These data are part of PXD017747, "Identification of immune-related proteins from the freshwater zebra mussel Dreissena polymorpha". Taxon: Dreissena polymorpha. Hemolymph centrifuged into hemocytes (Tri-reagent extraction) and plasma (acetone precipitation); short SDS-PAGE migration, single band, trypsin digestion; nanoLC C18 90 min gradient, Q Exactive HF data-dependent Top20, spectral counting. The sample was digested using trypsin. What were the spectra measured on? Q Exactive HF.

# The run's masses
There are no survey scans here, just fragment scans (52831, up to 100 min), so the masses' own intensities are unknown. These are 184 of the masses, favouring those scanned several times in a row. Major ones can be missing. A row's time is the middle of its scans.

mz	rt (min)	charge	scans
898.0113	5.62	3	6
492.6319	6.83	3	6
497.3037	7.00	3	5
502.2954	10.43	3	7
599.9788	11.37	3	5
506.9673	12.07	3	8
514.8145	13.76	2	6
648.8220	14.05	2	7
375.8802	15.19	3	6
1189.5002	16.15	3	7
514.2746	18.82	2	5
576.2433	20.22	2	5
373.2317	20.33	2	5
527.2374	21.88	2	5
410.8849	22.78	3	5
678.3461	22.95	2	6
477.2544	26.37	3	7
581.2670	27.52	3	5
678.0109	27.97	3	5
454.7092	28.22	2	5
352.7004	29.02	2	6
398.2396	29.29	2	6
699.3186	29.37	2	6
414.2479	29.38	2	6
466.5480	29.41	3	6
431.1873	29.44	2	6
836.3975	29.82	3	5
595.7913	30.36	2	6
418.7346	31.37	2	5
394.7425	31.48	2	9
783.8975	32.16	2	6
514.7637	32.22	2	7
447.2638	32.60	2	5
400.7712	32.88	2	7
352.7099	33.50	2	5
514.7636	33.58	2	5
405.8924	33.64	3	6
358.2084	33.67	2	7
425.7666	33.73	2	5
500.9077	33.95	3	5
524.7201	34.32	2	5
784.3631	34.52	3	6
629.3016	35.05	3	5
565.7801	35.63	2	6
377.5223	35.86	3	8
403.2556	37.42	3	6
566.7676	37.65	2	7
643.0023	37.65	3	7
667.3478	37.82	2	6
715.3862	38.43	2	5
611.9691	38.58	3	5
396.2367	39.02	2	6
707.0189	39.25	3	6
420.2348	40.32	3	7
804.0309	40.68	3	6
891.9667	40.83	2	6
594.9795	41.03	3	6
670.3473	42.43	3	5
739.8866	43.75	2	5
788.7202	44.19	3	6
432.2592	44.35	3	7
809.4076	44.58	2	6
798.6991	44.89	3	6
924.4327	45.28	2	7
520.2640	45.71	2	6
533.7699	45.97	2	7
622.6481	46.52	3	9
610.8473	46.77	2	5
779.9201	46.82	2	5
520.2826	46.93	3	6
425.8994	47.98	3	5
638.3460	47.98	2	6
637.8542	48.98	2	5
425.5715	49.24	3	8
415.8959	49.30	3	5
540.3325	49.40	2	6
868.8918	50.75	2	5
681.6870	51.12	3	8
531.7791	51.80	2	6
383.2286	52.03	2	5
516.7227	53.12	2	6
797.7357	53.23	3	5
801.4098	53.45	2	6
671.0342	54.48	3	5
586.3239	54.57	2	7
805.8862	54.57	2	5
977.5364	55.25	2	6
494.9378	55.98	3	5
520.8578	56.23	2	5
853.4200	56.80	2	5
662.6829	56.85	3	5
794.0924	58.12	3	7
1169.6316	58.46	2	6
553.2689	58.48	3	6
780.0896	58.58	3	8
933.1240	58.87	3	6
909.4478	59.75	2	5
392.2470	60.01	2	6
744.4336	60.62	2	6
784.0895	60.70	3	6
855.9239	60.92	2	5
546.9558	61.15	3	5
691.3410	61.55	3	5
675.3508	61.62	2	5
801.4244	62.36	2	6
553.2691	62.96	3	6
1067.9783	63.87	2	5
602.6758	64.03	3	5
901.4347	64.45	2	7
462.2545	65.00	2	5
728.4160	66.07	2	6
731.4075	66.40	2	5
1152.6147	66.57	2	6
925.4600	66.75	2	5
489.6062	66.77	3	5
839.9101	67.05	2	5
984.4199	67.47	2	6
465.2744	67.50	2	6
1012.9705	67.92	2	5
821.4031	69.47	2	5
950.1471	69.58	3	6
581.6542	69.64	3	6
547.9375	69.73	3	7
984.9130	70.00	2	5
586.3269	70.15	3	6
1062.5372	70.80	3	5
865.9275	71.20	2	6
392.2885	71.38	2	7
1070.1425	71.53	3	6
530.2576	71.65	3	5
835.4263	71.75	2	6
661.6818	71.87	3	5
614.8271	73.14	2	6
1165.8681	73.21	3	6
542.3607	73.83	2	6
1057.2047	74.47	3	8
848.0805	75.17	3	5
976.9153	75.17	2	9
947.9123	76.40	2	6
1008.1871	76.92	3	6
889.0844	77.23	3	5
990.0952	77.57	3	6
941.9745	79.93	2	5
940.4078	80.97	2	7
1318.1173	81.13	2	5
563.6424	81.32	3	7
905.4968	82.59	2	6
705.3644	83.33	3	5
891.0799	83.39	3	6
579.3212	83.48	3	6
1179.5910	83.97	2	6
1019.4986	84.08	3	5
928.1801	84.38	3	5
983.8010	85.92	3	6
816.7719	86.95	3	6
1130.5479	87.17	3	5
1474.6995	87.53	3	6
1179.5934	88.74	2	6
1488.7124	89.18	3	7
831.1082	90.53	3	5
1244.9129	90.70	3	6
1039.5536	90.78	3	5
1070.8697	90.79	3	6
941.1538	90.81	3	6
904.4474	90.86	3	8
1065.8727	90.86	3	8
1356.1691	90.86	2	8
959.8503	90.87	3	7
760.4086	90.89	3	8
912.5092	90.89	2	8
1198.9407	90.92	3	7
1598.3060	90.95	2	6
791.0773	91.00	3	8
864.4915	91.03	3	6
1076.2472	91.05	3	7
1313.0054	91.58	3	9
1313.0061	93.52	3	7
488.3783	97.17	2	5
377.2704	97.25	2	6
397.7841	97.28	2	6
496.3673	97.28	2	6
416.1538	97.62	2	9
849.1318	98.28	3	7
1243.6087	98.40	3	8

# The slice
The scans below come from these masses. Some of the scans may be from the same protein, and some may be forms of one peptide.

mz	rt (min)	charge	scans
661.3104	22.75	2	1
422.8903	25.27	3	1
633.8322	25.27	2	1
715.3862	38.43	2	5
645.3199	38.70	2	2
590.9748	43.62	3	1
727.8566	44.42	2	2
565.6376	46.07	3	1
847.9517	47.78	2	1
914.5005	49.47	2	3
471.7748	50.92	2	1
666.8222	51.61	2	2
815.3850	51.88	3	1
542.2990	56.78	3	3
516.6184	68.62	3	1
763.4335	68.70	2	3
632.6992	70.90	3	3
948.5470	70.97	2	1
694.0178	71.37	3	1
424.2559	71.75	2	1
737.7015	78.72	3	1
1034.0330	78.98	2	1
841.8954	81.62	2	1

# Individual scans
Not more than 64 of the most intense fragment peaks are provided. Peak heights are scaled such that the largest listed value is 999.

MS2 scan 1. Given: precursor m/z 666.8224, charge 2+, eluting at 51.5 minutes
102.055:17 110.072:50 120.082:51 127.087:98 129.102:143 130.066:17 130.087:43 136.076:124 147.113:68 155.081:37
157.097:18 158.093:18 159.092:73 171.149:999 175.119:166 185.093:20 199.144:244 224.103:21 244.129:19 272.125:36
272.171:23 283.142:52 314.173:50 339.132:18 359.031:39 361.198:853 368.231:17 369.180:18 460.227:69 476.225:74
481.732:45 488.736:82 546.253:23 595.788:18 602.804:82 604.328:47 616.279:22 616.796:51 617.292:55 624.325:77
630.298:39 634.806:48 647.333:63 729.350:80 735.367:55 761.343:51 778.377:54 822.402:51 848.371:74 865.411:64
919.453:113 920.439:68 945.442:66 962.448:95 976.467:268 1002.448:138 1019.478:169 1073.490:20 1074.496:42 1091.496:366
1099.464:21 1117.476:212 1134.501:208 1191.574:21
Labelled peaks: {"y1 +R": 175.119, "y2 +W": 361.198, "y3 +D": 476.225, "y4 +K(carb)": 647.333, "y5 +M": 778.377, "y6 +S": 865.411, "y7 +P": 962.448, "y7^2": 481.732, "y8 +G": 1019.478, "y9 +D": 1134.501, "y10^2 +V": 617.292, "b2 +VV": 199.144, "b3 +D": 314.173, "y1-17": 158.093, "y4-17": 630.298, "y5-17": 761.343, "y6-17": 848.371, "y7-17": 945.442, "y8-17": 1002.448, "y9-17": 1117.476, "a2": 171.149, "internal GP-28": 127.087, "internal GP": 155.081, "internal PS-28": 157.097, "internal PS": 185.093, "internal VDG": 272.125, "internal VDGP": 369.180, "imm(W)": 159.092}
Sequences that fit:
1. VVDGPSMK(carb)DWR (0.90)
Source protein: Glyceraldehyde-3-phosphate dehydrogenase (DPMN_123012, A0A9D4GTI0)

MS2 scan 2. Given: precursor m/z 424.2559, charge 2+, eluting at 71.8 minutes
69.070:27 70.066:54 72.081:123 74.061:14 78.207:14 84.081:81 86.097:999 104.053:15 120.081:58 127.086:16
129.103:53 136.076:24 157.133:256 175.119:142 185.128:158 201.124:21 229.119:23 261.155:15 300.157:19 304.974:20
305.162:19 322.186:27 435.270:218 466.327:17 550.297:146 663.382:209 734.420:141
Labelled peaks: {"y1 +R": 175.119, "y2 +F": 322.186, "y3 +L": 435.270, "y4 +D": 550.297, "y5 +L": 663.382, "y6 +A": 734.420, "b2 +IA": 185.128, "y2-17": 305.162, "a2": 157.133, "internal LD-28": 201.124, "internal LD": 229.119, "internal ALD": 300.157, "imm(L/I)": 86.097, "imm(F)": 120.081}
Sequences that fit:
1. IALDLFR (0.95)
Source protein: Mitochondrial glutamate carrier 2 (DPMN_044388, A0A9D4D5R0)

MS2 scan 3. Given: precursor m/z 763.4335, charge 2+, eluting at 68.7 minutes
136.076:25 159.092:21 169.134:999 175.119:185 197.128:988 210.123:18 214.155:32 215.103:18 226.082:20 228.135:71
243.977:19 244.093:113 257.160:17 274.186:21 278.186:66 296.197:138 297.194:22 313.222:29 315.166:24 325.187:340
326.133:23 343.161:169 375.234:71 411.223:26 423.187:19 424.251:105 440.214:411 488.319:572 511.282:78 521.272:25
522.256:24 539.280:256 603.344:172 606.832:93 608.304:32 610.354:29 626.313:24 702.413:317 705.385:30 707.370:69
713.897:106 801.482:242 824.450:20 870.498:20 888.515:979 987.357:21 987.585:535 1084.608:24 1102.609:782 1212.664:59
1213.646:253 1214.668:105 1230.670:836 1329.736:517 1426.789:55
Labelled peaks: {"y1 +R": 175.119, "y2 +V": 274.186, "y3 +T": 375.234, "y4 +L": 488.319, "y5 +D": 603.344, "y6 +V": 702.413, "y7 +V": 801.482, "y8 +S": 888.515, "y9 +V": 987.585, "y10 +D": 1102.609, "y11 +Q": 1230.670, "y12 +V": 1329.736, "y13 +P": 1426.789, "y13^2": 713.897, "b2 +VP": 197.128, "b3 +V": 296.197, "b4 +Q": 424.251, "b5 +D": 539.280, "b8 +VSV": 824.450, "y2-17": 257.160, "y8-18": 870.498, "y10-18": 1084.608, "y11-18": 1212.664, "y11-17": 1213.646, "y11-18^2": 606.832, "y13-17^2": 705.385, "b3-18": 278.186, "b5-18": 521.272, "b5-17": 522.256, "b7-18": 707.370, "a2": 169.134, "internal DV": 215.103, "internal VQ": 228.135, "internal QD": 244.093, "internal PVQ": 325.187, "internal VQD": 343.161, "internal PVQD": 440.214, "internal PVQDVS": 626.313}
Sequences that fit:
1. VPVQDVSVVDLTVR (0.99)
Source protein: Glyceraldehyde-3-phosphate dehydrogenase (DPMN_123012, A0A9D4GTI0)

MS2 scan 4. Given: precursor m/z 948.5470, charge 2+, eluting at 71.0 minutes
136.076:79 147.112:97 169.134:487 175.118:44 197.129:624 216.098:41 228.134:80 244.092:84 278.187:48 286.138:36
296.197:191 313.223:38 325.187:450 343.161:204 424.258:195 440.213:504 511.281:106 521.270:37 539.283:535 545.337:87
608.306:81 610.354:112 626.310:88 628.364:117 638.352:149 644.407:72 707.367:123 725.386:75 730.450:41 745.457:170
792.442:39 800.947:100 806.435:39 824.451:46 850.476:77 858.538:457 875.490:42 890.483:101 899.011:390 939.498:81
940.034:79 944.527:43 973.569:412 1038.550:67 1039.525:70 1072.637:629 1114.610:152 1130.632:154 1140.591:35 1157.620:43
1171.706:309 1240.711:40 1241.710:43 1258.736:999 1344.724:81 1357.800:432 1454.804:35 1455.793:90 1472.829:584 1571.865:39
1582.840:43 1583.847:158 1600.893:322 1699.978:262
Relative to scan 3, this peptide measures about 370.23 Da heavier. Shared peaks include scan 3's b2, b3, b4, b5 and b8. Shifted by that mass: scan 3's y1 to 545.337 (y4 here), y2 to 644.407 (y5 here), y3 to 745.457 (y6 here), y4 to 858.538 (y7 here), y5 to 973.569 (y8 here).
Labelled peaks: {"y1 +K": 147.112, "y4 +RLE": 545.337, "y5 +V": 644.407, "y6 +T": 745.457, "y7 +L": 858.538, "y8 +D": 973.569, "y9 +V": 1072.637, "y10 +V": 1171.706, "y11 +S": 1258.736, "y12 +V": 1357.800, "y13 +D": 1472.829, "y14 +Q": 1600.893, "y14^2": 800.947, "y15 +V": 1699.978, "y15^2": 850.476, "y16^2 +P": 899.011, "b2 +VP": 197.129, "b3 +V": 296.197, "b4 +Q": 424.258, "b5 +D": 539.283, "b6 +V": 638.352, "b7 +S": 725.386, "b8 +V": 824.451, "b10 +VD": 1038.550, "b16^2": 875.490, "y11-18": 1240.711, "y11-17": 1241.710, "y13-18": 1454.804, "y13-17": 1455.793, "y14-17": 1583.847, "y14-17^2": 792.442, "b3-18": 278.187, "b5-18": 521.270, "b7-18": 707.367, "b8-18": 806.435, "a2": 169.134, "a6": 610.354, "prec-17^2": 940.034, "internal QD-28": 216.098, "internal VQ": 228.134, "internal QD": 244.092, "internal PVQ": 325.187, "internal VQD": 343.161, "internal PVQD": 440.213}
Sequences that fit:
1. VPVQDVSVVDLTVRLEK (0.99)
Source protein: Glyceraldehyde-3-phosphate dehydrogenase (DPMN_123012, A0A9D4GTI0)

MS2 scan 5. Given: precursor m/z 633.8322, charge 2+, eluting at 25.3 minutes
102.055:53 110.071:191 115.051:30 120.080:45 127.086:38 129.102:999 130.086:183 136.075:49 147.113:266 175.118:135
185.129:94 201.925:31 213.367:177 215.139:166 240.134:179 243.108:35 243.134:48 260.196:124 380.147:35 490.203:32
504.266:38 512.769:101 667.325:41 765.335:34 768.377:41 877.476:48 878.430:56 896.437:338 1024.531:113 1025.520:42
Labelled peaks: {"y1 +K": 147.113, "y2 +I": 260.196, "y4 +DE": 504.266, "y5 +Y": 667.325, "y6 +T": 768.377, "y8 +GA": 896.437, "y9 +K": 1024.531, "y9^2": 512.769, "b2 +LE": 243.134, "b8": 878.430, "y1-18": 129.102, "y1-17": 130.086, "a2": 215.139, "internal TYD": 380.147, "imm(E)": 102.055, "imm(Y)": 136.075}
Sequences that fit:
1. LEKGATYDEIK (0.99)
Source protein: Glyceraldehyde-3-phosphate dehydrogenase (DPMN_123012, A0A9D4GTI0)

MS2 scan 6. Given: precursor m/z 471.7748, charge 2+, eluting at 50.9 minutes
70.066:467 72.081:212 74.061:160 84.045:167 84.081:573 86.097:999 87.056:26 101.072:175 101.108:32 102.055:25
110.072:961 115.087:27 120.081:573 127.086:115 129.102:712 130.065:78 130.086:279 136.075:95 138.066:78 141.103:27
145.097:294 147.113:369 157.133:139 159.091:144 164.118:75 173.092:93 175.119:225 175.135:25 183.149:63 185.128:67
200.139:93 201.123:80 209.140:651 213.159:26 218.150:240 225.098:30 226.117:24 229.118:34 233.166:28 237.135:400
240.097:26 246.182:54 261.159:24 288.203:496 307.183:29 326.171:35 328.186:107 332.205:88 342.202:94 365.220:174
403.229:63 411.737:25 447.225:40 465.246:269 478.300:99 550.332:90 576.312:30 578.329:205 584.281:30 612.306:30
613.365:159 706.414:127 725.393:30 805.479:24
Labelled peaks: {"y1 +K": 147.113, "y2 +A": 218.150, "y3 +F": 365.220, "y4 +I": 478.300, "y6 +LD": 706.414, "y7 +V": 805.479, "b2 +HV": 237.135, "b4 +LD": 465.246, "b5 +I": 578.329, "b6 +F": 725.393, "y1-18": 129.102, "y1-17": 130.086, "y2-18": 200.139, "y2-17": 201.123, "b3-18": 332.205, "a2": 209.140, "a5": 550.332, "internal VL": 213.159, "internal LD": 229.118, "internal IF-28": 233.166, "internal IF": 261.159, "internal VLD": 328.186, "internal LDI": 342.202, "internal DIFA": 447.225, "imm(V)": 72.081, "imm(K-17)": 84.081, "imm(L/I)": 86.097, "imm(K)": 101.108, "imm(H)": 110.072, "imm(F)": 120.081}
Sequences that fit:
1. HVLDIFAK (0.99)
Source protein: Aminotransferase class I/classII large domain-containing protein (DPMN_152896, A0A9D4FMR8)

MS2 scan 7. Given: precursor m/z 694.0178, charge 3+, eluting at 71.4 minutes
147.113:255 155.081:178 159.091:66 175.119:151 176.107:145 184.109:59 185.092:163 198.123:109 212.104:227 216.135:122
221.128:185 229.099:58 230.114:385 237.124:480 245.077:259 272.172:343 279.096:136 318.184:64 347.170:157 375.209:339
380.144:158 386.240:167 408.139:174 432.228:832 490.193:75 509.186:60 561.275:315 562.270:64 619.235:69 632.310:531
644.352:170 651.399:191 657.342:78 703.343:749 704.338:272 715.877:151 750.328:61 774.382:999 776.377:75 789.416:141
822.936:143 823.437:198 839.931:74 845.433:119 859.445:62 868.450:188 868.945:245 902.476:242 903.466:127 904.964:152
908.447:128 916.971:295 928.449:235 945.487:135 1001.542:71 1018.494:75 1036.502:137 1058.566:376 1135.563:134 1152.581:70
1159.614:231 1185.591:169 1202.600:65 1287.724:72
Labelled peaks: {"y1 +K": 147.113, "y3 +PM": 375.209, "y4 +G": 432.228, "y5 +E": 561.275, "y6 +A": 632.310, "y7 +A": 703.343, "y8 +A": 774.382, "y9 +K(carb)": 945.487, "y12 +SAV": 1202.600, "b3 +GAT": 230.114, "b7": 750.328, "b10 +KSA": 1036.502, "b11 +V": 1135.563, "y9-17": 928.449, "y12-17": 1185.591, "y13-17^2": 657.342, "y17-18^2": 916.971, "b3-18": 212.104, "b5-18": 490.193, "b6-18": 619.235, "b10-18": 1018.494, "b14-18^2": 715.877, "internal GP": 155.081, "internal KS-18": 198.123, "internal KS": 216.135, "internal PM": 229.099, "internal DE": 245.077, "internal YD": 279.096, "internal TYD": 380.144, "internal KSAV": 386.240, "internal YDE": 408.139, "internal TYDE": 509.186}
Sequences that fit:
1. GATYDEIKSAVK(carb)AAAEGPMK (0.75)
2. GATYDEIK(carb)SAVKAAAEGPMK (0.10)
Source protein: Glyceraldehyde-3-phosphate dehydrogenase (DPMN_123012, A0A9D4GTI0)

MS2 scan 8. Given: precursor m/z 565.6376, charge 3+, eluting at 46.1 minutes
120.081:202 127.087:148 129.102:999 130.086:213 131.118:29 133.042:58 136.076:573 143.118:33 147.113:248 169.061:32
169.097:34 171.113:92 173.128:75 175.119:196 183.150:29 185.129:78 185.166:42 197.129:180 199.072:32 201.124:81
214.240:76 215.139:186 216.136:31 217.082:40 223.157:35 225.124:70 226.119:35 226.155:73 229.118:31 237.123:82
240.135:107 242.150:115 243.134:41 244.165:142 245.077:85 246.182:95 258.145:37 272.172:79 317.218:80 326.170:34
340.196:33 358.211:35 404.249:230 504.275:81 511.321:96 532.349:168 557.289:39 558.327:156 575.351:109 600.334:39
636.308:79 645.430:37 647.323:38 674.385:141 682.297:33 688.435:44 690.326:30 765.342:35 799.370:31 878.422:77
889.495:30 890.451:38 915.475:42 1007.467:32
Relative to scan 5, this peptide measures about 428.24 Da heavier. Shared peaks include that scan's b2, b8 and y1. Shifted by that mass: that scan's y2 to 688.435 (y6 here).
Labelled peaks: {"y1 +K": 147.113, "y2 +V": 246.182, "y3 +A": 317.218, "y4 +S": 404.249, "y5 +K(carb)": 575.351, "y6 +I": 688.435, "b2 +LE": 243.134, "b6": 600.334, "b8 +YD": 878.422, "b9 +E": 1007.467, "y1-18": 129.102, "y1-17": 130.086, "y5-17": 558.327, "y8-17": 915.475, "b2-18": 225.124, "a2": 215.139, "internal SAV-18": 240.135, "internal SAV": 258.145, "internal KGAT": 358.211, "imm(Y)": 136.076}
Sequences that fit:
1. LEKGATYDEIK(carb)SAVK (0.90)
Source protein: Glyceraldehyde-3-phosphate dehydrogenase (DPMN_123012, A0A9D4GTI0)

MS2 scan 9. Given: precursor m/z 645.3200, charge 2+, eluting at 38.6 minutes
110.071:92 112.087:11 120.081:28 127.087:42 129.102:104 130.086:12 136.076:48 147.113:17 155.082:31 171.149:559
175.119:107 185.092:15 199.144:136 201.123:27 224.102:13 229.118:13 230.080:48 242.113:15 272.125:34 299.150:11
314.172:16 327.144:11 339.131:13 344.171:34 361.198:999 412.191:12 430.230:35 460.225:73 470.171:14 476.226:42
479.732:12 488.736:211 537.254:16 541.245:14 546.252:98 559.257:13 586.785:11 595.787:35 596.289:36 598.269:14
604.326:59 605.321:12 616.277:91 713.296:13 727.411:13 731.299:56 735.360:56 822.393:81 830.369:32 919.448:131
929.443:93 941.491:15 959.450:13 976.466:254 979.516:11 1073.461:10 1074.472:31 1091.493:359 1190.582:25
Relative to scan 1, this peptide measures about 43.00 Da lighter. Recurring here: that scan's b2, b3, y1, y2 and y3. Shifted by that mass, divided by the ion's charge: scan 1's y4 to 604.326, y5 to 735.360, y6 to 822.393, y7 to 919.448, y7^2 to 460.225.
Labelled peaks: {"y1 +R": 175.119, "y2 +W": 361.198, "y3 +D": 476.226, "y4 +K": 604.326, "y5 +M": 735.360, "y6 +S": 822.393, "y7 +P": 919.448, "y7^2": 460.225, "y8 +G": 976.466, "y8^2": 488.736, "y9 +D": 1091.493, "y9^2": 546.252, "y10^2 +V": 595.787, "b2 +VV": 199.144, "b3 +D": 314.172, "b9": 929.443, "y2-17": 344.171, "y8-17": 959.450, "y8-18^2": 479.732, "y9-17": 1074.472, "y10-18^2": 586.785, "a2": 171.149, "internal GP-28": 127.087, "internal GP": 155.082, "internal PS": 185.092, "internal GPS-18": 224.102, "internal GPS": 242.113, "internal VDG": 272.125, "internal PSMKD": 559.257, "imm(R-17)": 112.087, "y10^2 iso1": 596.289}
Sequences that fit:
1. VVDGPSMKDWR (0.99)
Source protein: Glyceraldehyde-3-phosphate dehydrogenase (DPMN_123012, A0A9D4GTI0)

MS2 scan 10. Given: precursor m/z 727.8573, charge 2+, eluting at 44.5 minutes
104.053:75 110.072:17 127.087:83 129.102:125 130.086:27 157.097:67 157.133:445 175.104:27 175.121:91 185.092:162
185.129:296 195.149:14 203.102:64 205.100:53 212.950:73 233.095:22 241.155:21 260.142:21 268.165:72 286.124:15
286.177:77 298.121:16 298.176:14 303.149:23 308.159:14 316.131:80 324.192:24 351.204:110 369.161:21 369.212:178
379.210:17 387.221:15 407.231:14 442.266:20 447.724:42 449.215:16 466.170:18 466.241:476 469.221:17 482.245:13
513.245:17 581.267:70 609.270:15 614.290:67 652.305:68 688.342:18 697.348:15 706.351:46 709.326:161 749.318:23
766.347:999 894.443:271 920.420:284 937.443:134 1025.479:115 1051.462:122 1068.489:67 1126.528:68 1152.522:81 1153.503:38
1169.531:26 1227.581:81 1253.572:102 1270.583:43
Labelled peaks: -
Sequences that fit: unassigned

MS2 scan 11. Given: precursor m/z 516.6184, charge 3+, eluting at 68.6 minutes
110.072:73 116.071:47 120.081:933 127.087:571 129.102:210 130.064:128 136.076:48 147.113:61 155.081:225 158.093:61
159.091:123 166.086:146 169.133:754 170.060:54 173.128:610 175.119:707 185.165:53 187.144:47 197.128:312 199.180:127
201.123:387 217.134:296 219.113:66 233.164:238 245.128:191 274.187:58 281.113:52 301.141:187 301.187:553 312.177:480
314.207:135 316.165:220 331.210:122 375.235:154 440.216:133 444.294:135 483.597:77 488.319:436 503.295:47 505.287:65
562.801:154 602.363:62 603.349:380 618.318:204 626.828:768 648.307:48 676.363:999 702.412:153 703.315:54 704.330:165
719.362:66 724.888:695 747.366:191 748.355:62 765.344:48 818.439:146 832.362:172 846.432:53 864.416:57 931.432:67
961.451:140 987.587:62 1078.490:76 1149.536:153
Against scan 3, this peptide measures about 21.98 Da heavier. The peaks in common include scan 3's b2, y1, y2, y3, y4, y5, y6 and y9. Moved by the same mass, divided by the ion's charge: that scan's b8 to 846.432, y13^2 to 724.888.
Labelled peaks: {"y1 +R": 175.119, "y2 +V": 274.187, "y3 +T": 375.235, "y4 +L": 488.319, "y5 +D": 603.349, "y6 +V": 702.412, "y9 +VSV": 987.587, "y10^2 +D(na)": 562.801, "y11^2 +Q": 626.828, "y12^2 +V": 676.363, "y13^2 +P": 724.888, "y13^3": 483.597, "b2 +VP": 197.128, "b7": 747.366, "b8 +V": 846.432, "y1-17": 158.093, "y11-17^2": 618.318, "a2": 169.133, "a8": 818.439, "internal TV-28": 173.128, "internal TV": 201.123, "internal LTV": 314.207}
Sequences that fit:
1. VPVQDVSVVDLTVR, carrying a sodium ion in place of a proton (+21.982 Da) at an undetermined site (0.90)
Source protein: Glyceraldehyde-3-phosphate dehydrogenase (DPMN_123012, A0A9D4GTI0)

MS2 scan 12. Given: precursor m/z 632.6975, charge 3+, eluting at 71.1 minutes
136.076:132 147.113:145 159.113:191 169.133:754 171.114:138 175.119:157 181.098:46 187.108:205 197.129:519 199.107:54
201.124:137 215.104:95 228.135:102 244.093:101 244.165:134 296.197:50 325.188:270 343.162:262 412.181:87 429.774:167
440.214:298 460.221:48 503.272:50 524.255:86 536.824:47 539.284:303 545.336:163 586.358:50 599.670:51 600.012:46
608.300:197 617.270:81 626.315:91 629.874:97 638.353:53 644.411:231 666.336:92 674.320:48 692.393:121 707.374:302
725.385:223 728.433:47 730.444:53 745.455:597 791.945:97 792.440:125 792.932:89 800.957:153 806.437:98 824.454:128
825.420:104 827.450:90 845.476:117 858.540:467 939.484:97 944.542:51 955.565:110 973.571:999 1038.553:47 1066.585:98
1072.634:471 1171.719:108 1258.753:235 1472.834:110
The same neutral mass as scan 4, in a different charge state and at about the same time. Recurring here: that scan's y6, y7, y8, y9, y10, y11, y13 and y14^2.
Labelled peaks: {"y1 +K": 147.113, "y4 +RLE": 545.336, "y5 +V": 644.411, "y6 +T": 745.455, "y7 +L": 858.540, "y7^2": 429.774, "y8 +D": 973.571, "y9 +V": 1072.634, "y9^2": 536.824, "y10 +V": 1171.719, "y10^2": 586.358, "y11 +S": 1258.753, "y11^2": 629.874, "y13 +DV": 1472.834, "y14^2 +Q": 800.957, "b2 +VP": 197.129, "b3 +V": 296.197, "b5 +QD": 539.284, "b6 +V": 638.353, "b7 +S": 725.385, "b8 +V": 824.454, "b10 +VD": 1038.553, "y6-17": 728.433, "y8-18": 955.565, "y14-18^2": 791.945, "y14-17^2": 792.440, "b7-18": 707.374, "b8-18": 806.437, "a2": 169.133, "internal VS-28": 159.113, "internal VS": 187.108, "internal TV": 201.124, "internal DV": 215.104, "internal VQ": 228.135, "internal QD": 244.093, "internal PVQ": 325.188, "internal VQD": 343.162, "internal PVQD": 440.214, "internal PVQDVS": 626.315}
Sequences that fit:
1. VPVQDVSVVDLTVRLEK (0.98)
Source protein: Glyceraldehyde-3-phosphate dehydrogenase (DPMN_123012, A0A9D4GTI0)

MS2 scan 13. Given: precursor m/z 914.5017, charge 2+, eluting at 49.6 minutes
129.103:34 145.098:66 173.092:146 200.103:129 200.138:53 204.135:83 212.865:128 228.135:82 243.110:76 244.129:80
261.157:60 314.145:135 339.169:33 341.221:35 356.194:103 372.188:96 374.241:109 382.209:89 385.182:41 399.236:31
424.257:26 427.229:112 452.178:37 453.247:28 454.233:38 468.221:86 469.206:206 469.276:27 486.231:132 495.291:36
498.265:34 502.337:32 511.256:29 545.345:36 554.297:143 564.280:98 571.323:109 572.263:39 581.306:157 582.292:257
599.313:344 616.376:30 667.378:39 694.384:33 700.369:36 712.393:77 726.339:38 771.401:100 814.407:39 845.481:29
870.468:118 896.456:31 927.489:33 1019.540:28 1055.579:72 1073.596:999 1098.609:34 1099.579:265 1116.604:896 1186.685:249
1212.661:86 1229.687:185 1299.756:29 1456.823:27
Labelled peaks: {"y2 +GK": 204.135, "y4 +AV": 374.241, "y5 +K(carb)": 545.345, "y6 +A": 616.376, "y9 +TGA": 845.481, "y11 +SS": 1019.540, "y12 +P": 1116.604, "y13 +I": 1229.687, "y15 +NI": 1456.823, "b2 +TA": 173.092, "b3 +A": 244.129, "b4 +Q": 372.188, "b5 +N": 486.231, "b6 +I": 599.313, "b7 +I": 712.393, "y1-18": 129.103, "y12-18": 1098.609, "y12-17": 1099.579, "y13-17": 1212.661, "b5-18": 468.221, "b5-17": 469.206, "b6-18": 581.306, "b6-17": 582.292, "b7-18": 694.384, "a2": 145.098, "a6": 571.323, "internal AQ": 200.103, "internal NI-28": 200.138, "internal NI": 228.135, "internal QN": 243.110, "internal AQN": 314.145, "internal NII": 341.221, "internal QNI": 356.194, "internal AAQN": 385.182, "internal K(carb)AVG": 399.236, "internal AQNI": 427.229, "internal QNII": 469.276}
Sequences that fit:
1. TAAQNIIPSSTGAAK(carb)AVGK (0.90)
Source protein: Glyceraldehyde-3-phosphate dehydrogenase (DPMN_123012, A0A9D4GTI0)

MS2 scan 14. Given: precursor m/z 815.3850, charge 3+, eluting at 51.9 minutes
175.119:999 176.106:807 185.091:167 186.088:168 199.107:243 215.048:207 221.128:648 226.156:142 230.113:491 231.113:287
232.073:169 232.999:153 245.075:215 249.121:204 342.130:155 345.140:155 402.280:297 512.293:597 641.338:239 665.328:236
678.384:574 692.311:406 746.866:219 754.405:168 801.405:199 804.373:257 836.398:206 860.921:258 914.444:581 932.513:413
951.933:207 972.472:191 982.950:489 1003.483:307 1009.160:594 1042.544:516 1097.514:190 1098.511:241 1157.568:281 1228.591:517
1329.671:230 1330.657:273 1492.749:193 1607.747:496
Labelled peaks: {"y1 +R": 175.119, "y4 +HVT": 512.293, "y5 +E": 641.338, "y7 +C(cam)I": 914.444, "y8 +K": 1042.544, "y9 +D": 1157.568, "y10 +A": 1228.591, "y11 +T": 1329.671, "y11^2": 665.328, "y12 +Y": 1492.749, "y12^2": 746.866, "y13 +D": 1607.747, "y13^2": 804.373, "y14^2 +I": 860.921, "y16^2 +DE": 982.950, "y18^2 +TQ": 1097.514, "b2 +FT": 249.121, "b2-18": 231.113, "a2": 221.128, "internal TQ": 230.113, "internal DE": 245.075, "internal TQD": 345.140}
Sequences that fit:
1. FTTQDEIDYTADKC(cam)IEHVTR at M+2 (0.99)
Source protein: cysteine desulfurase (DPMN_070462, A0A9D3Z366)

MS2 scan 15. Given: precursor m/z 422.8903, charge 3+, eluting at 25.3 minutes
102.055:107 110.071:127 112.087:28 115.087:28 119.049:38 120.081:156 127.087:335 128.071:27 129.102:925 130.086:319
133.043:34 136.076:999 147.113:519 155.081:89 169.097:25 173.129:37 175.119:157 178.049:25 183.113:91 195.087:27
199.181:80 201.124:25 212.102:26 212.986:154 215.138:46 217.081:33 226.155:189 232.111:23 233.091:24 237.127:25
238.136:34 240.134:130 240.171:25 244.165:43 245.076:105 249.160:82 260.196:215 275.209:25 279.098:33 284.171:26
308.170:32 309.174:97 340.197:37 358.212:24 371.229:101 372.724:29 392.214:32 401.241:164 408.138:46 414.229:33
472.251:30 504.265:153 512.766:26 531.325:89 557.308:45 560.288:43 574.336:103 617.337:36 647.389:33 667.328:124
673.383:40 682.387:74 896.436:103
The same neutral mass as scan 5, at another charge and at about the same time. Recurring here: that scan's y1, y2, y4, y5, y8 and y9^2.
Labelled peaks: {"y1 +K": 147.113, "y2 +I": 260.196, "y4 +DE": 504.265, "y5 +Y": 667.328, "y8 +GAT": 896.436, "y9^2 +K": 512.766, "b3 +LEK": 371.229, "y1-18": 129.102, "y1-17": 130.086, "a2": 215.138, "internal YDE": 408.138, "imm(E)": 102.055, "imm(Y)": 136.076}
Sequences that fit:
1. LEKGATYDEIK (0.99)
Source protein: Glyceraldehyde-3-phosphate dehydrogenase (DPMN_123012, A0A9D4GTI0)

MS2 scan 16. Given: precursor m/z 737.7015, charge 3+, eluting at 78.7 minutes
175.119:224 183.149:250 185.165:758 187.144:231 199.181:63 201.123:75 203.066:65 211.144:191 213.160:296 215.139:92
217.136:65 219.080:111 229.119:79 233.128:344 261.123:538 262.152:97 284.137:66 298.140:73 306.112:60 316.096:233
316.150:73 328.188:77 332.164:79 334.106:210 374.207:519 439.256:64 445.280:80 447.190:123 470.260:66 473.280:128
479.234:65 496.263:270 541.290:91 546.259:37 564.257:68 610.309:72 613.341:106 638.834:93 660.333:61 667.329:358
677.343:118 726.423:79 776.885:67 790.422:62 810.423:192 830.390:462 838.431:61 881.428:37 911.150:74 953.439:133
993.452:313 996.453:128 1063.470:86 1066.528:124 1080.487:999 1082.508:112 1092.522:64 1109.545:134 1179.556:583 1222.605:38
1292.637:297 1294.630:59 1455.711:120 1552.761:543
Labelled peaks: {"y1 +R": 175.119, "y2 +S": 262.152, "y4 +PH": 496.263, "y5 +N": 610.309, "y6 +G": 667.329, "y7 +Y": 830.390, "y8 +Y": 993.452, "y9 +S": 1080.487, "y10 +V": 1179.556, "y11 +L": 1292.637, "y12 +Y": 1455.711, "y13 +P": 1552.761, "y13^2": 776.885, "b2 +VL": 213.160, "b3 +D": 328.188, "b5 +SM": 546.259, "y4-17": 479.234, "y9-17": 1063.470, "a2": 185.165, "internal LP-28": 183.149, "internal LD-28": 201.123, "internal DS": 203.066, "internal LP": 211.144, "internal SM": 219.080, "internal LD": 229.119, "internal PY-28": 233.128, "internal PY": 261.123, "internal LDS-18": 298.140, "internal DSM-18": 316.096, "internal LDS": 316.150, "internal SML": 332.164, "internal DSM": 334.106, "internal LPY": 374.207, "internal LDSM": 447.190, "internal PYLV": 473.280}
Sequences that fit:
1. VLDSMLPYLVSYYGNPHSR (0.99)
Source protein: cysteine desulfurase (DPMN_070462, A0A9D3Z366)

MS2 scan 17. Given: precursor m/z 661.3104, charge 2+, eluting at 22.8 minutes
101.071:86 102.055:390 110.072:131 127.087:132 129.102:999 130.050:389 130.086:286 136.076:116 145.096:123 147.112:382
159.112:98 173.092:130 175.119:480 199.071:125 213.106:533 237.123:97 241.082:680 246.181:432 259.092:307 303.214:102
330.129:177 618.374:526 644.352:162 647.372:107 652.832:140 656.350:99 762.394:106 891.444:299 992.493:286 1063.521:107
Labelled peaks: {"y1 +K": 147.112, "y2 +V": 246.181, "y6": 647.372, "y7 +D": 762.394, "y8 +E": 891.444, "y9 +T": 992.493, "y10 +A": 1063.521, "b1 +(ac)-S": 130.050, "b2 +E": 259.092, "b3 +A": 330.129, "y1-18": 129.102, "y1-17": 130.086, "b2-18": 241.082, "a1": 102.055, "internal AT-28": 145.096, "internal AT": 173.092}
Sequences that fit:
1. (ac)-SEATEDAKSDVK (0.99)
Source protein: Uncharacterized protein (DPMN_159525, A0A9D4IP82)

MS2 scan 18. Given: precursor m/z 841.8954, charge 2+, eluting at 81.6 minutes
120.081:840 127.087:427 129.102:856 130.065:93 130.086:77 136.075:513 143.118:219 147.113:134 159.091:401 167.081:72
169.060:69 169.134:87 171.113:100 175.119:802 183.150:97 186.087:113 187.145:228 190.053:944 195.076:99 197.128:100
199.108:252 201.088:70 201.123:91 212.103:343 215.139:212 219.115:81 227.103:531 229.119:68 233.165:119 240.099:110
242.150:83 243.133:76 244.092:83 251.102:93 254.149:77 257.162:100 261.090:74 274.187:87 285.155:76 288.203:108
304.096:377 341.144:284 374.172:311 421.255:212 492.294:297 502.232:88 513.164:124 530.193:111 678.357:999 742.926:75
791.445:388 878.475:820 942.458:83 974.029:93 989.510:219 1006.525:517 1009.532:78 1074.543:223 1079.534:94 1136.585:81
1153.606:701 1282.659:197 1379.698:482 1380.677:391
Labelled peaks: {"y1 +R": 175.119, "y2 +V": 274.187, "y3 +F": 421.255, "y4 +A": 492.294, "y6 +GE": 678.357, "y7 +I": 791.445, "y8 +S": 878.475, "y9 +Q": 1006.525, "y10 +F": 1153.606, "y12 +PE": 1379.698, "b1 +(ac)-M(ox)": 190.053, "b2 +N": 304.096, "b4 +PE": 530.193, "y2-17": 257.162, "y9-17": 989.510, "y10-17": 1136.585, "b2-64": 240.099, "b4-17": 513.164, "internal IG-28": 143.118, "internal IG": 171.113, "internal PE-28": 199.108, "internal EA": 201.088, "internal SI": 201.123, "internal NP": 212.103, "internal AF": 219.115, "internal PE": 227.103, "internal NPE": 341.144, "internal PEF": 374.172, "internal PEFQ": 502.232, "imm(F)": 120.081}
Sequences that fit:
1. (ac)-M(ox)NPEFQSIGEAFVR (0.99)
Source protein: Nuclear transport factor 2 (DPMN_070507, A0A9D3Z0W5)

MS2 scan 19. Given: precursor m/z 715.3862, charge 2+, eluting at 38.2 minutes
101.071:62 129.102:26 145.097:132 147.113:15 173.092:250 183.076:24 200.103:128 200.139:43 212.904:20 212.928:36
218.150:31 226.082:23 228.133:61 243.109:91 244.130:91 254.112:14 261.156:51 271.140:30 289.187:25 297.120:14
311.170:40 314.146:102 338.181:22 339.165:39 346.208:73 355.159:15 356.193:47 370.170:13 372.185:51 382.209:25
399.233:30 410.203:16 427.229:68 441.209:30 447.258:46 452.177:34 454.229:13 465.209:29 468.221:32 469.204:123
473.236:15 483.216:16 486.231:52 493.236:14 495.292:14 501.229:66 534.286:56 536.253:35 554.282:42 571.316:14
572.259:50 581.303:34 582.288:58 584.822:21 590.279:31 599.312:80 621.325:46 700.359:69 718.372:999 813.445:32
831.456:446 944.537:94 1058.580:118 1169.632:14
Against scan 13, the neutral mass is about 398.23 Da lighter. Shared peaks include that scan's b2, b3, b4, b5 and b6. Moved by the same mass: scan 13's y5 to 147.113 (y1 here), y6 to 218.150 (y2 here), y9 to 447.258 (y5 here), y12 to 718.372 (y8 here), y13 to 831.456 (y9 here).
Labelled peaks: {"y1 +K": 147.113, "y2 +A": 218.150, "y3 +A": 289.187, "y4 +G": 346.208, "y5 +T": 447.258, "y6 +S": 534.286, "y7 +S": 621.325, "y7^2": 311.170, "y8 +P": 718.372, "y9 +I": 831.456, "y10 +I": 944.537, "y11 +N": 1058.580, "b2 +TA": 173.092, "b3 +A": 244.130, "b4 +Q": 372.185, "b5 +N": 486.231, "b6 +I": 599.312, "y1-18": 129.102, "y2-18": 200.139, "y8-18": 700.359, "y9-18": 813.445, "y12-17": 1169.632, "y12-18^2": 584.822, "b4-17": 355.159, "b5-18": 468.221, "b5-17": 469.204, "b6-18": 581.303, "b6-17": 582.288, "a2": 145.097, "a6": 571.316, "internal AQ": 200.103, "internal NI": 228.133, "internal QN": 243.109, "internal AAQ": 271.140, "internal AQN": 314.146, "internal QNI": 356.193, "internal AQNI": 427.229, "internal PSSTGA": 501.229, "imm(Q)": 101.071}
Sequences that fit:
1. TAAQNIIPSSTGAAK (0.99)
Source protein: Glyceraldehyde-3-phosphate dehydrogenase (DPMN_123012, A0A9D4GTI0)

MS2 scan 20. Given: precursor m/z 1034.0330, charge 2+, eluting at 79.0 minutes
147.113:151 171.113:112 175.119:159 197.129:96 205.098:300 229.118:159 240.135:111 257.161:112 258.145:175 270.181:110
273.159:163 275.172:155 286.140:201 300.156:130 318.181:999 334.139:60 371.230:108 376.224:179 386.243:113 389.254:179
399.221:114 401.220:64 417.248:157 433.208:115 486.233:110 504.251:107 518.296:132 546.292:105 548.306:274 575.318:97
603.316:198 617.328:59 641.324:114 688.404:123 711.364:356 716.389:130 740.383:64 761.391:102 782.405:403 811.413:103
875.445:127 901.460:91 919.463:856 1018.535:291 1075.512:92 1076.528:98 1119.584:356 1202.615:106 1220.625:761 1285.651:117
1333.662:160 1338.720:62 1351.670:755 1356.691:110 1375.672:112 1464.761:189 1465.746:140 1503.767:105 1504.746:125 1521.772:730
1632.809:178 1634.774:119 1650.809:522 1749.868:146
Labelled peaks: {"y1 +K": 147.113, "y2 +Q": 275.172, "y3 +T": 376.224, "y5 +TA": 548.306, "y6 +Y": 711.364, "y7 +A": 782.405, "y8 +H": 919.463, "y9 +V": 1018.535, "y10 +T": 1119.584, "y11 +T": 1220.625, "y12 +M": 1351.670, "y13 +L": 1464.761, "y14 +G": 1521.772, "y14^2": 761.391, "y15 +E": 1650.809, "y16 +V": 1749.868, "y16^2": 875.445, "b2 +FG": 205.098, "b3 +I": 318.181, "b4 +V": 417.248, "b5 +E": 546.292, "b6 +G": 603.316, "b7 +L": 716.389, "b12": 1285.651, "b13 +A": 1356.691, "y2-18": 257.161, "y2-17": 258.145, "y8-18": 901.460, "y11-18": 1202.615, "y12-18": 1333.662, "y14-18": 1503.767, "y14-17": 1504.746, "y15-18": 1632.809, "a4": 389.254, "a5": 518.296, "a6": 575.318, "a7": 688.404, "internal GI": 171.113, "internal VE": 229.118, "internal GIV": 270.181, "internal VEG": 286.140, "internal EGL": 300.156, "internal GIVE": 399.221}
Sequences that fit:
1. FGIVEGLMTTVHAYTATQK (0.99)
Source protein: Glyceraldehyde-3-phosphate dehydrogenase (DPMN_123012, A0A9D4GTI0)

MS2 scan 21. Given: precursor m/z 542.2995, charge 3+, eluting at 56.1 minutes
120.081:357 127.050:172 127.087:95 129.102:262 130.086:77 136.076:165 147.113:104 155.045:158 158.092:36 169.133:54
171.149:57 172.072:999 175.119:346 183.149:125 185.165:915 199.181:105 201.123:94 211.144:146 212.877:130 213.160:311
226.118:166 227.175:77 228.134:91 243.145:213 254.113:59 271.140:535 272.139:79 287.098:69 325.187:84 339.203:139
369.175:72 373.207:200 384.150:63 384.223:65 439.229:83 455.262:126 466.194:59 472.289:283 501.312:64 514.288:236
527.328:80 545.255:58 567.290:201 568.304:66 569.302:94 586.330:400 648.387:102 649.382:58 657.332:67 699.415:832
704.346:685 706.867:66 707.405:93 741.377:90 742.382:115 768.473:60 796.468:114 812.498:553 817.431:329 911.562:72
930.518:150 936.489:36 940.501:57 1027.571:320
Labelled peaks: {"y1 +R": 175.119, "y3 +YT": 439.229, "y4 +Q": 567.290, "y5 +H": 704.346, "y6 +I": 817.431, "y7 +L": 930.518, "y8 +P": 1027.571, "y8^2": 514.288, "y11^2 +GDN": 657.332, "y12^2 +V": 706.867, "b2 +LV": 213.160, "y1-17": 158.092, "a2": 185.165, "internal GDN": 287.098, "internal NPL": 325.187, "internal GDNP": 384.150, "imm(Y)": 136.076}
Sequences that fit:
1. LVVGDNPLIHQYTR (0.99)
Source protein: Aminotransferase class I/classII large domain-containing protein (DPMN_152896, A0A9D4FMR8)

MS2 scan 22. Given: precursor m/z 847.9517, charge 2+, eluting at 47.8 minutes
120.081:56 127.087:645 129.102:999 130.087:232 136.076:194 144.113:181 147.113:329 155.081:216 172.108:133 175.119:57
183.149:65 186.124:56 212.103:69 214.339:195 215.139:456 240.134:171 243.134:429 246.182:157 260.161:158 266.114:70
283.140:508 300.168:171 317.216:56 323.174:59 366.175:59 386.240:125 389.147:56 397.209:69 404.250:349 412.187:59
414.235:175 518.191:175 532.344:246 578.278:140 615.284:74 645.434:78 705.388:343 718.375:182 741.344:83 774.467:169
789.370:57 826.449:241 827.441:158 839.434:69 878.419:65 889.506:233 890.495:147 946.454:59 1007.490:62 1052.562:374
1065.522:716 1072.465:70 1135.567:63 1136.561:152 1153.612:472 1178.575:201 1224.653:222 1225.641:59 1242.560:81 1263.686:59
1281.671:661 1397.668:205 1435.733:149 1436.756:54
Same neutral mass as scan 8, at another charge, but 2 min later. A modification may sit on another residue here, which would move the fragments between the two sites. The peaks in common include that scan's b2, y1, y2, y3 and y4.
Labelled peaks: {"y1 +K": 147.113, "y2 +V": 246.182, "y3 +A": 317.216, "y4 +S": 404.250, "y5 +K": 532.344, "y6 +I": 645.434, "y7 +E": 774.467, "y8 +D": 889.506, "y9 +Y": 1052.562, "y10 +T": 1153.612, "y11 +A": 1224.653, "y12 +G": 1281.671, "b2 +LE": 243.134, "b3 +K(carb)": 414.235, "y1-18": 129.102, "y1-17": 130.087, "y13-17": 1435.733, "y13-17^2": 718.375, "b3-17": 397.209, "b7-17": 789.370, "a2": 215.139, "a3": 386.240, "prec-17^2": 839.434, "internal K(carb)GA": 300.168, "imm(Y)": 136.076}
Sequences that fit:
1. LEK(carb)GATYDEIKSAVK (0.85)
Source protein: Glyceraldehyde-3-phosphate dehydrogenase (DPMN_123012, A0A9D4GTI0)

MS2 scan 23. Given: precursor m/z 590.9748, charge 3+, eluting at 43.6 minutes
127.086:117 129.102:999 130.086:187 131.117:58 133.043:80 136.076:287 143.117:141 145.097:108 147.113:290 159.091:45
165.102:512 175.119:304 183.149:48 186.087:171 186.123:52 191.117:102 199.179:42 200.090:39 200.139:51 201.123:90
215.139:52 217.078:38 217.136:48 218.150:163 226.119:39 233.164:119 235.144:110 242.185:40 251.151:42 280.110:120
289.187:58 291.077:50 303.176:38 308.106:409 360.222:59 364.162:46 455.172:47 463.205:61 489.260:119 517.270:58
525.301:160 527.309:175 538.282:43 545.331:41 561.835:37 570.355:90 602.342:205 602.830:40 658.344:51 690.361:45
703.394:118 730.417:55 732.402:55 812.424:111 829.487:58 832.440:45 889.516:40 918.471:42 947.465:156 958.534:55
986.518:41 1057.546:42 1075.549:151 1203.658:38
Labelled peaks: {"y1 +K": 147.113, "y2 +A": 218.150, "y3 +A": 289.187, "y3^2": 145.097, "y4 +A": 360.222, "y5 +E": 489.260, "y6 +L": 602.342, "y7 +T": 703.394, "y8 +E": 832.440, "y9 +D": 947.465, "y10 +K": 1075.549, "y10^2": 538.282, "y11 +K": 1203.658, "y13^2 +FI": 732.402, "y14^2 +C(cam)": 812.424, "b2 +FC(cam)": 308.106, "b3 +F": 455.172, "y1-18": 129.102, "y1-17": 130.086, "y2-18": 200.139, "y2-17": 201.123, "y10-18": 1057.546, "a2": 280.110, "imm(C(cam))": 133.043}
Sequences that fit:
1. FC(cam)FIKKDETLEAAAK (0.99)
Source protein: Aminotransferase class I/classII large domain-containing protein (DPMN_152896, A0A9D4FMR8)

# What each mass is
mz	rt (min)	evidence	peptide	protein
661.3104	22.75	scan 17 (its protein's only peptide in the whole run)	(ac)-SEATEDAKSDVK	Uncharacterized protein (A0A9D4IP82) (rests on one peptide)
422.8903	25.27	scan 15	LEKGATYDEIK	Glyceraldehyde-3-phosphate dehydrogenase (A0A9D4GTI0)
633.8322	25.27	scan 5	LEKGATYDEIK	Glyceraldehyde-3-phosphate dehydrogenase (A0A9D4GTI0)
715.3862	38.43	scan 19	TAAQNIIPSSTGAAK	Glyceraldehyde-3-phosphate dehydrogenase (A0A9D4GTI0)
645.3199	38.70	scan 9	VVDGPSMKDWR	Glyceraldehyde-3-phosphate dehydrogenase (A0A9D4GTI0)
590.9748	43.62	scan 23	FC(cam)FIKKDETLEAAAK	Aminotransferase class I/classII large domain-containing protein (A0A9D4FMR8)
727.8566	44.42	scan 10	unknown	-
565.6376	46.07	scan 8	LEKGATYDEIK(carb)SAVK	Glyceraldehyde-3-phosphate dehydrogenase (A0A9D4GTI0)
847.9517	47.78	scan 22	LEK(carb)GATYDEIKSAVK	Glyceraldehyde-3-phosphate dehydrogenase (A0A9D4GTI0)
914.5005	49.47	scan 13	TAAQNIIPSSTGAAK(carb)AVGK	Glyceraldehyde-3-phosphate dehydrogenase (A0A9D4GTI0)
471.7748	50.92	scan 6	HVLDIFAK	Aminotransferase class I/classII large domain-containing protein (A0A9D4FMR8)
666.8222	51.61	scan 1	VVDGPSMK(carb)DWR	Glyceraldehyde-3-phosphate dehydrogenase (A0A9D4GTI0)
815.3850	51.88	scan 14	FTTQDEIDYTADKC(cam)IEHVTR at M+2	cysteine desulfurase (A0A9D3Z366)
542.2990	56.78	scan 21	LVVGDNPLIHQYTR	Aminotransferase class I/classII large domain-containing protein (A0A9D4FMR8)
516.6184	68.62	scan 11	VPVQDVSVVDLTVR plus a sodium ion in place of a proton (+21.982 Da), site not determined	Glyceraldehyde-3-phosphate dehydrogenase (A0A9D4GTI0)
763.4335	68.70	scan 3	VPVQDVSVVDLTVR	Glyceraldehyde-3-phosphate dehydrogenase (A0A9D4GTI0)
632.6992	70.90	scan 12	VPVQDVSVVDLTVRLEK	Glyceraldehyde-3-phosphate dehydrogenase (A0A9D4GTI0)
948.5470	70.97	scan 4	VPVQDVSVVDLTVRLEK	Glyceraldehyde-3-phosphate dehydrogenase (A0A9D4GTI0)
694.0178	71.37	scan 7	GATYDEIKSAVK(carb)AAAEGPMK (site uncertain)	Glyceraldehyde-3-phosphate dehydrogenase (A0A9D4GTI0)
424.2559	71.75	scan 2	IALDLFR	Mitochondrial glutamate carrier 2 (A0A9D4D5R0)
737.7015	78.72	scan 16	VLDSMLPYLVSYYGNPHSR	cysteine desulfurase (A0A9D3Z366)
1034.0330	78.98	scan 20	FGIVEGLMTTVHAYTATQK	Glyceraldehyde-3-phosphate dehydrogenase (A0A9D4GTI0)
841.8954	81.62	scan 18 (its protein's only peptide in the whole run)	(ac)-M(ox)NPEFQSIGEAFVR	Nuclear transport factor 2 (A0A9D3Z0W5) (rests on one peptide)

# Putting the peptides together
- Scans 1, 3, 4, 5, 7, 8, 9, 11, 12, 13, 15, 19, 20 and 22: 9 peptides of Glyceraldehyde-3-phosphate dehydrogenase (DPMN_123012, A0A9D4GTI0). These scans cover residues 168-197, 201-219 and 235-271 of its 337 residues.
- Scans 6, 21 and 23: 3 peptides of Aminotransferase class I/classII large domain-containing protein (DPMN_152896, A0A9D4FMR8). These scans cover residues 46-67 and 399-413 of its 426 residues.
- Scans 14 and 16: 2 peptides of cysteine desulfurase (DPMN_070462, A0A9D3Z366). These scans cover residues 47-65 and 387-406 of its 431 residues.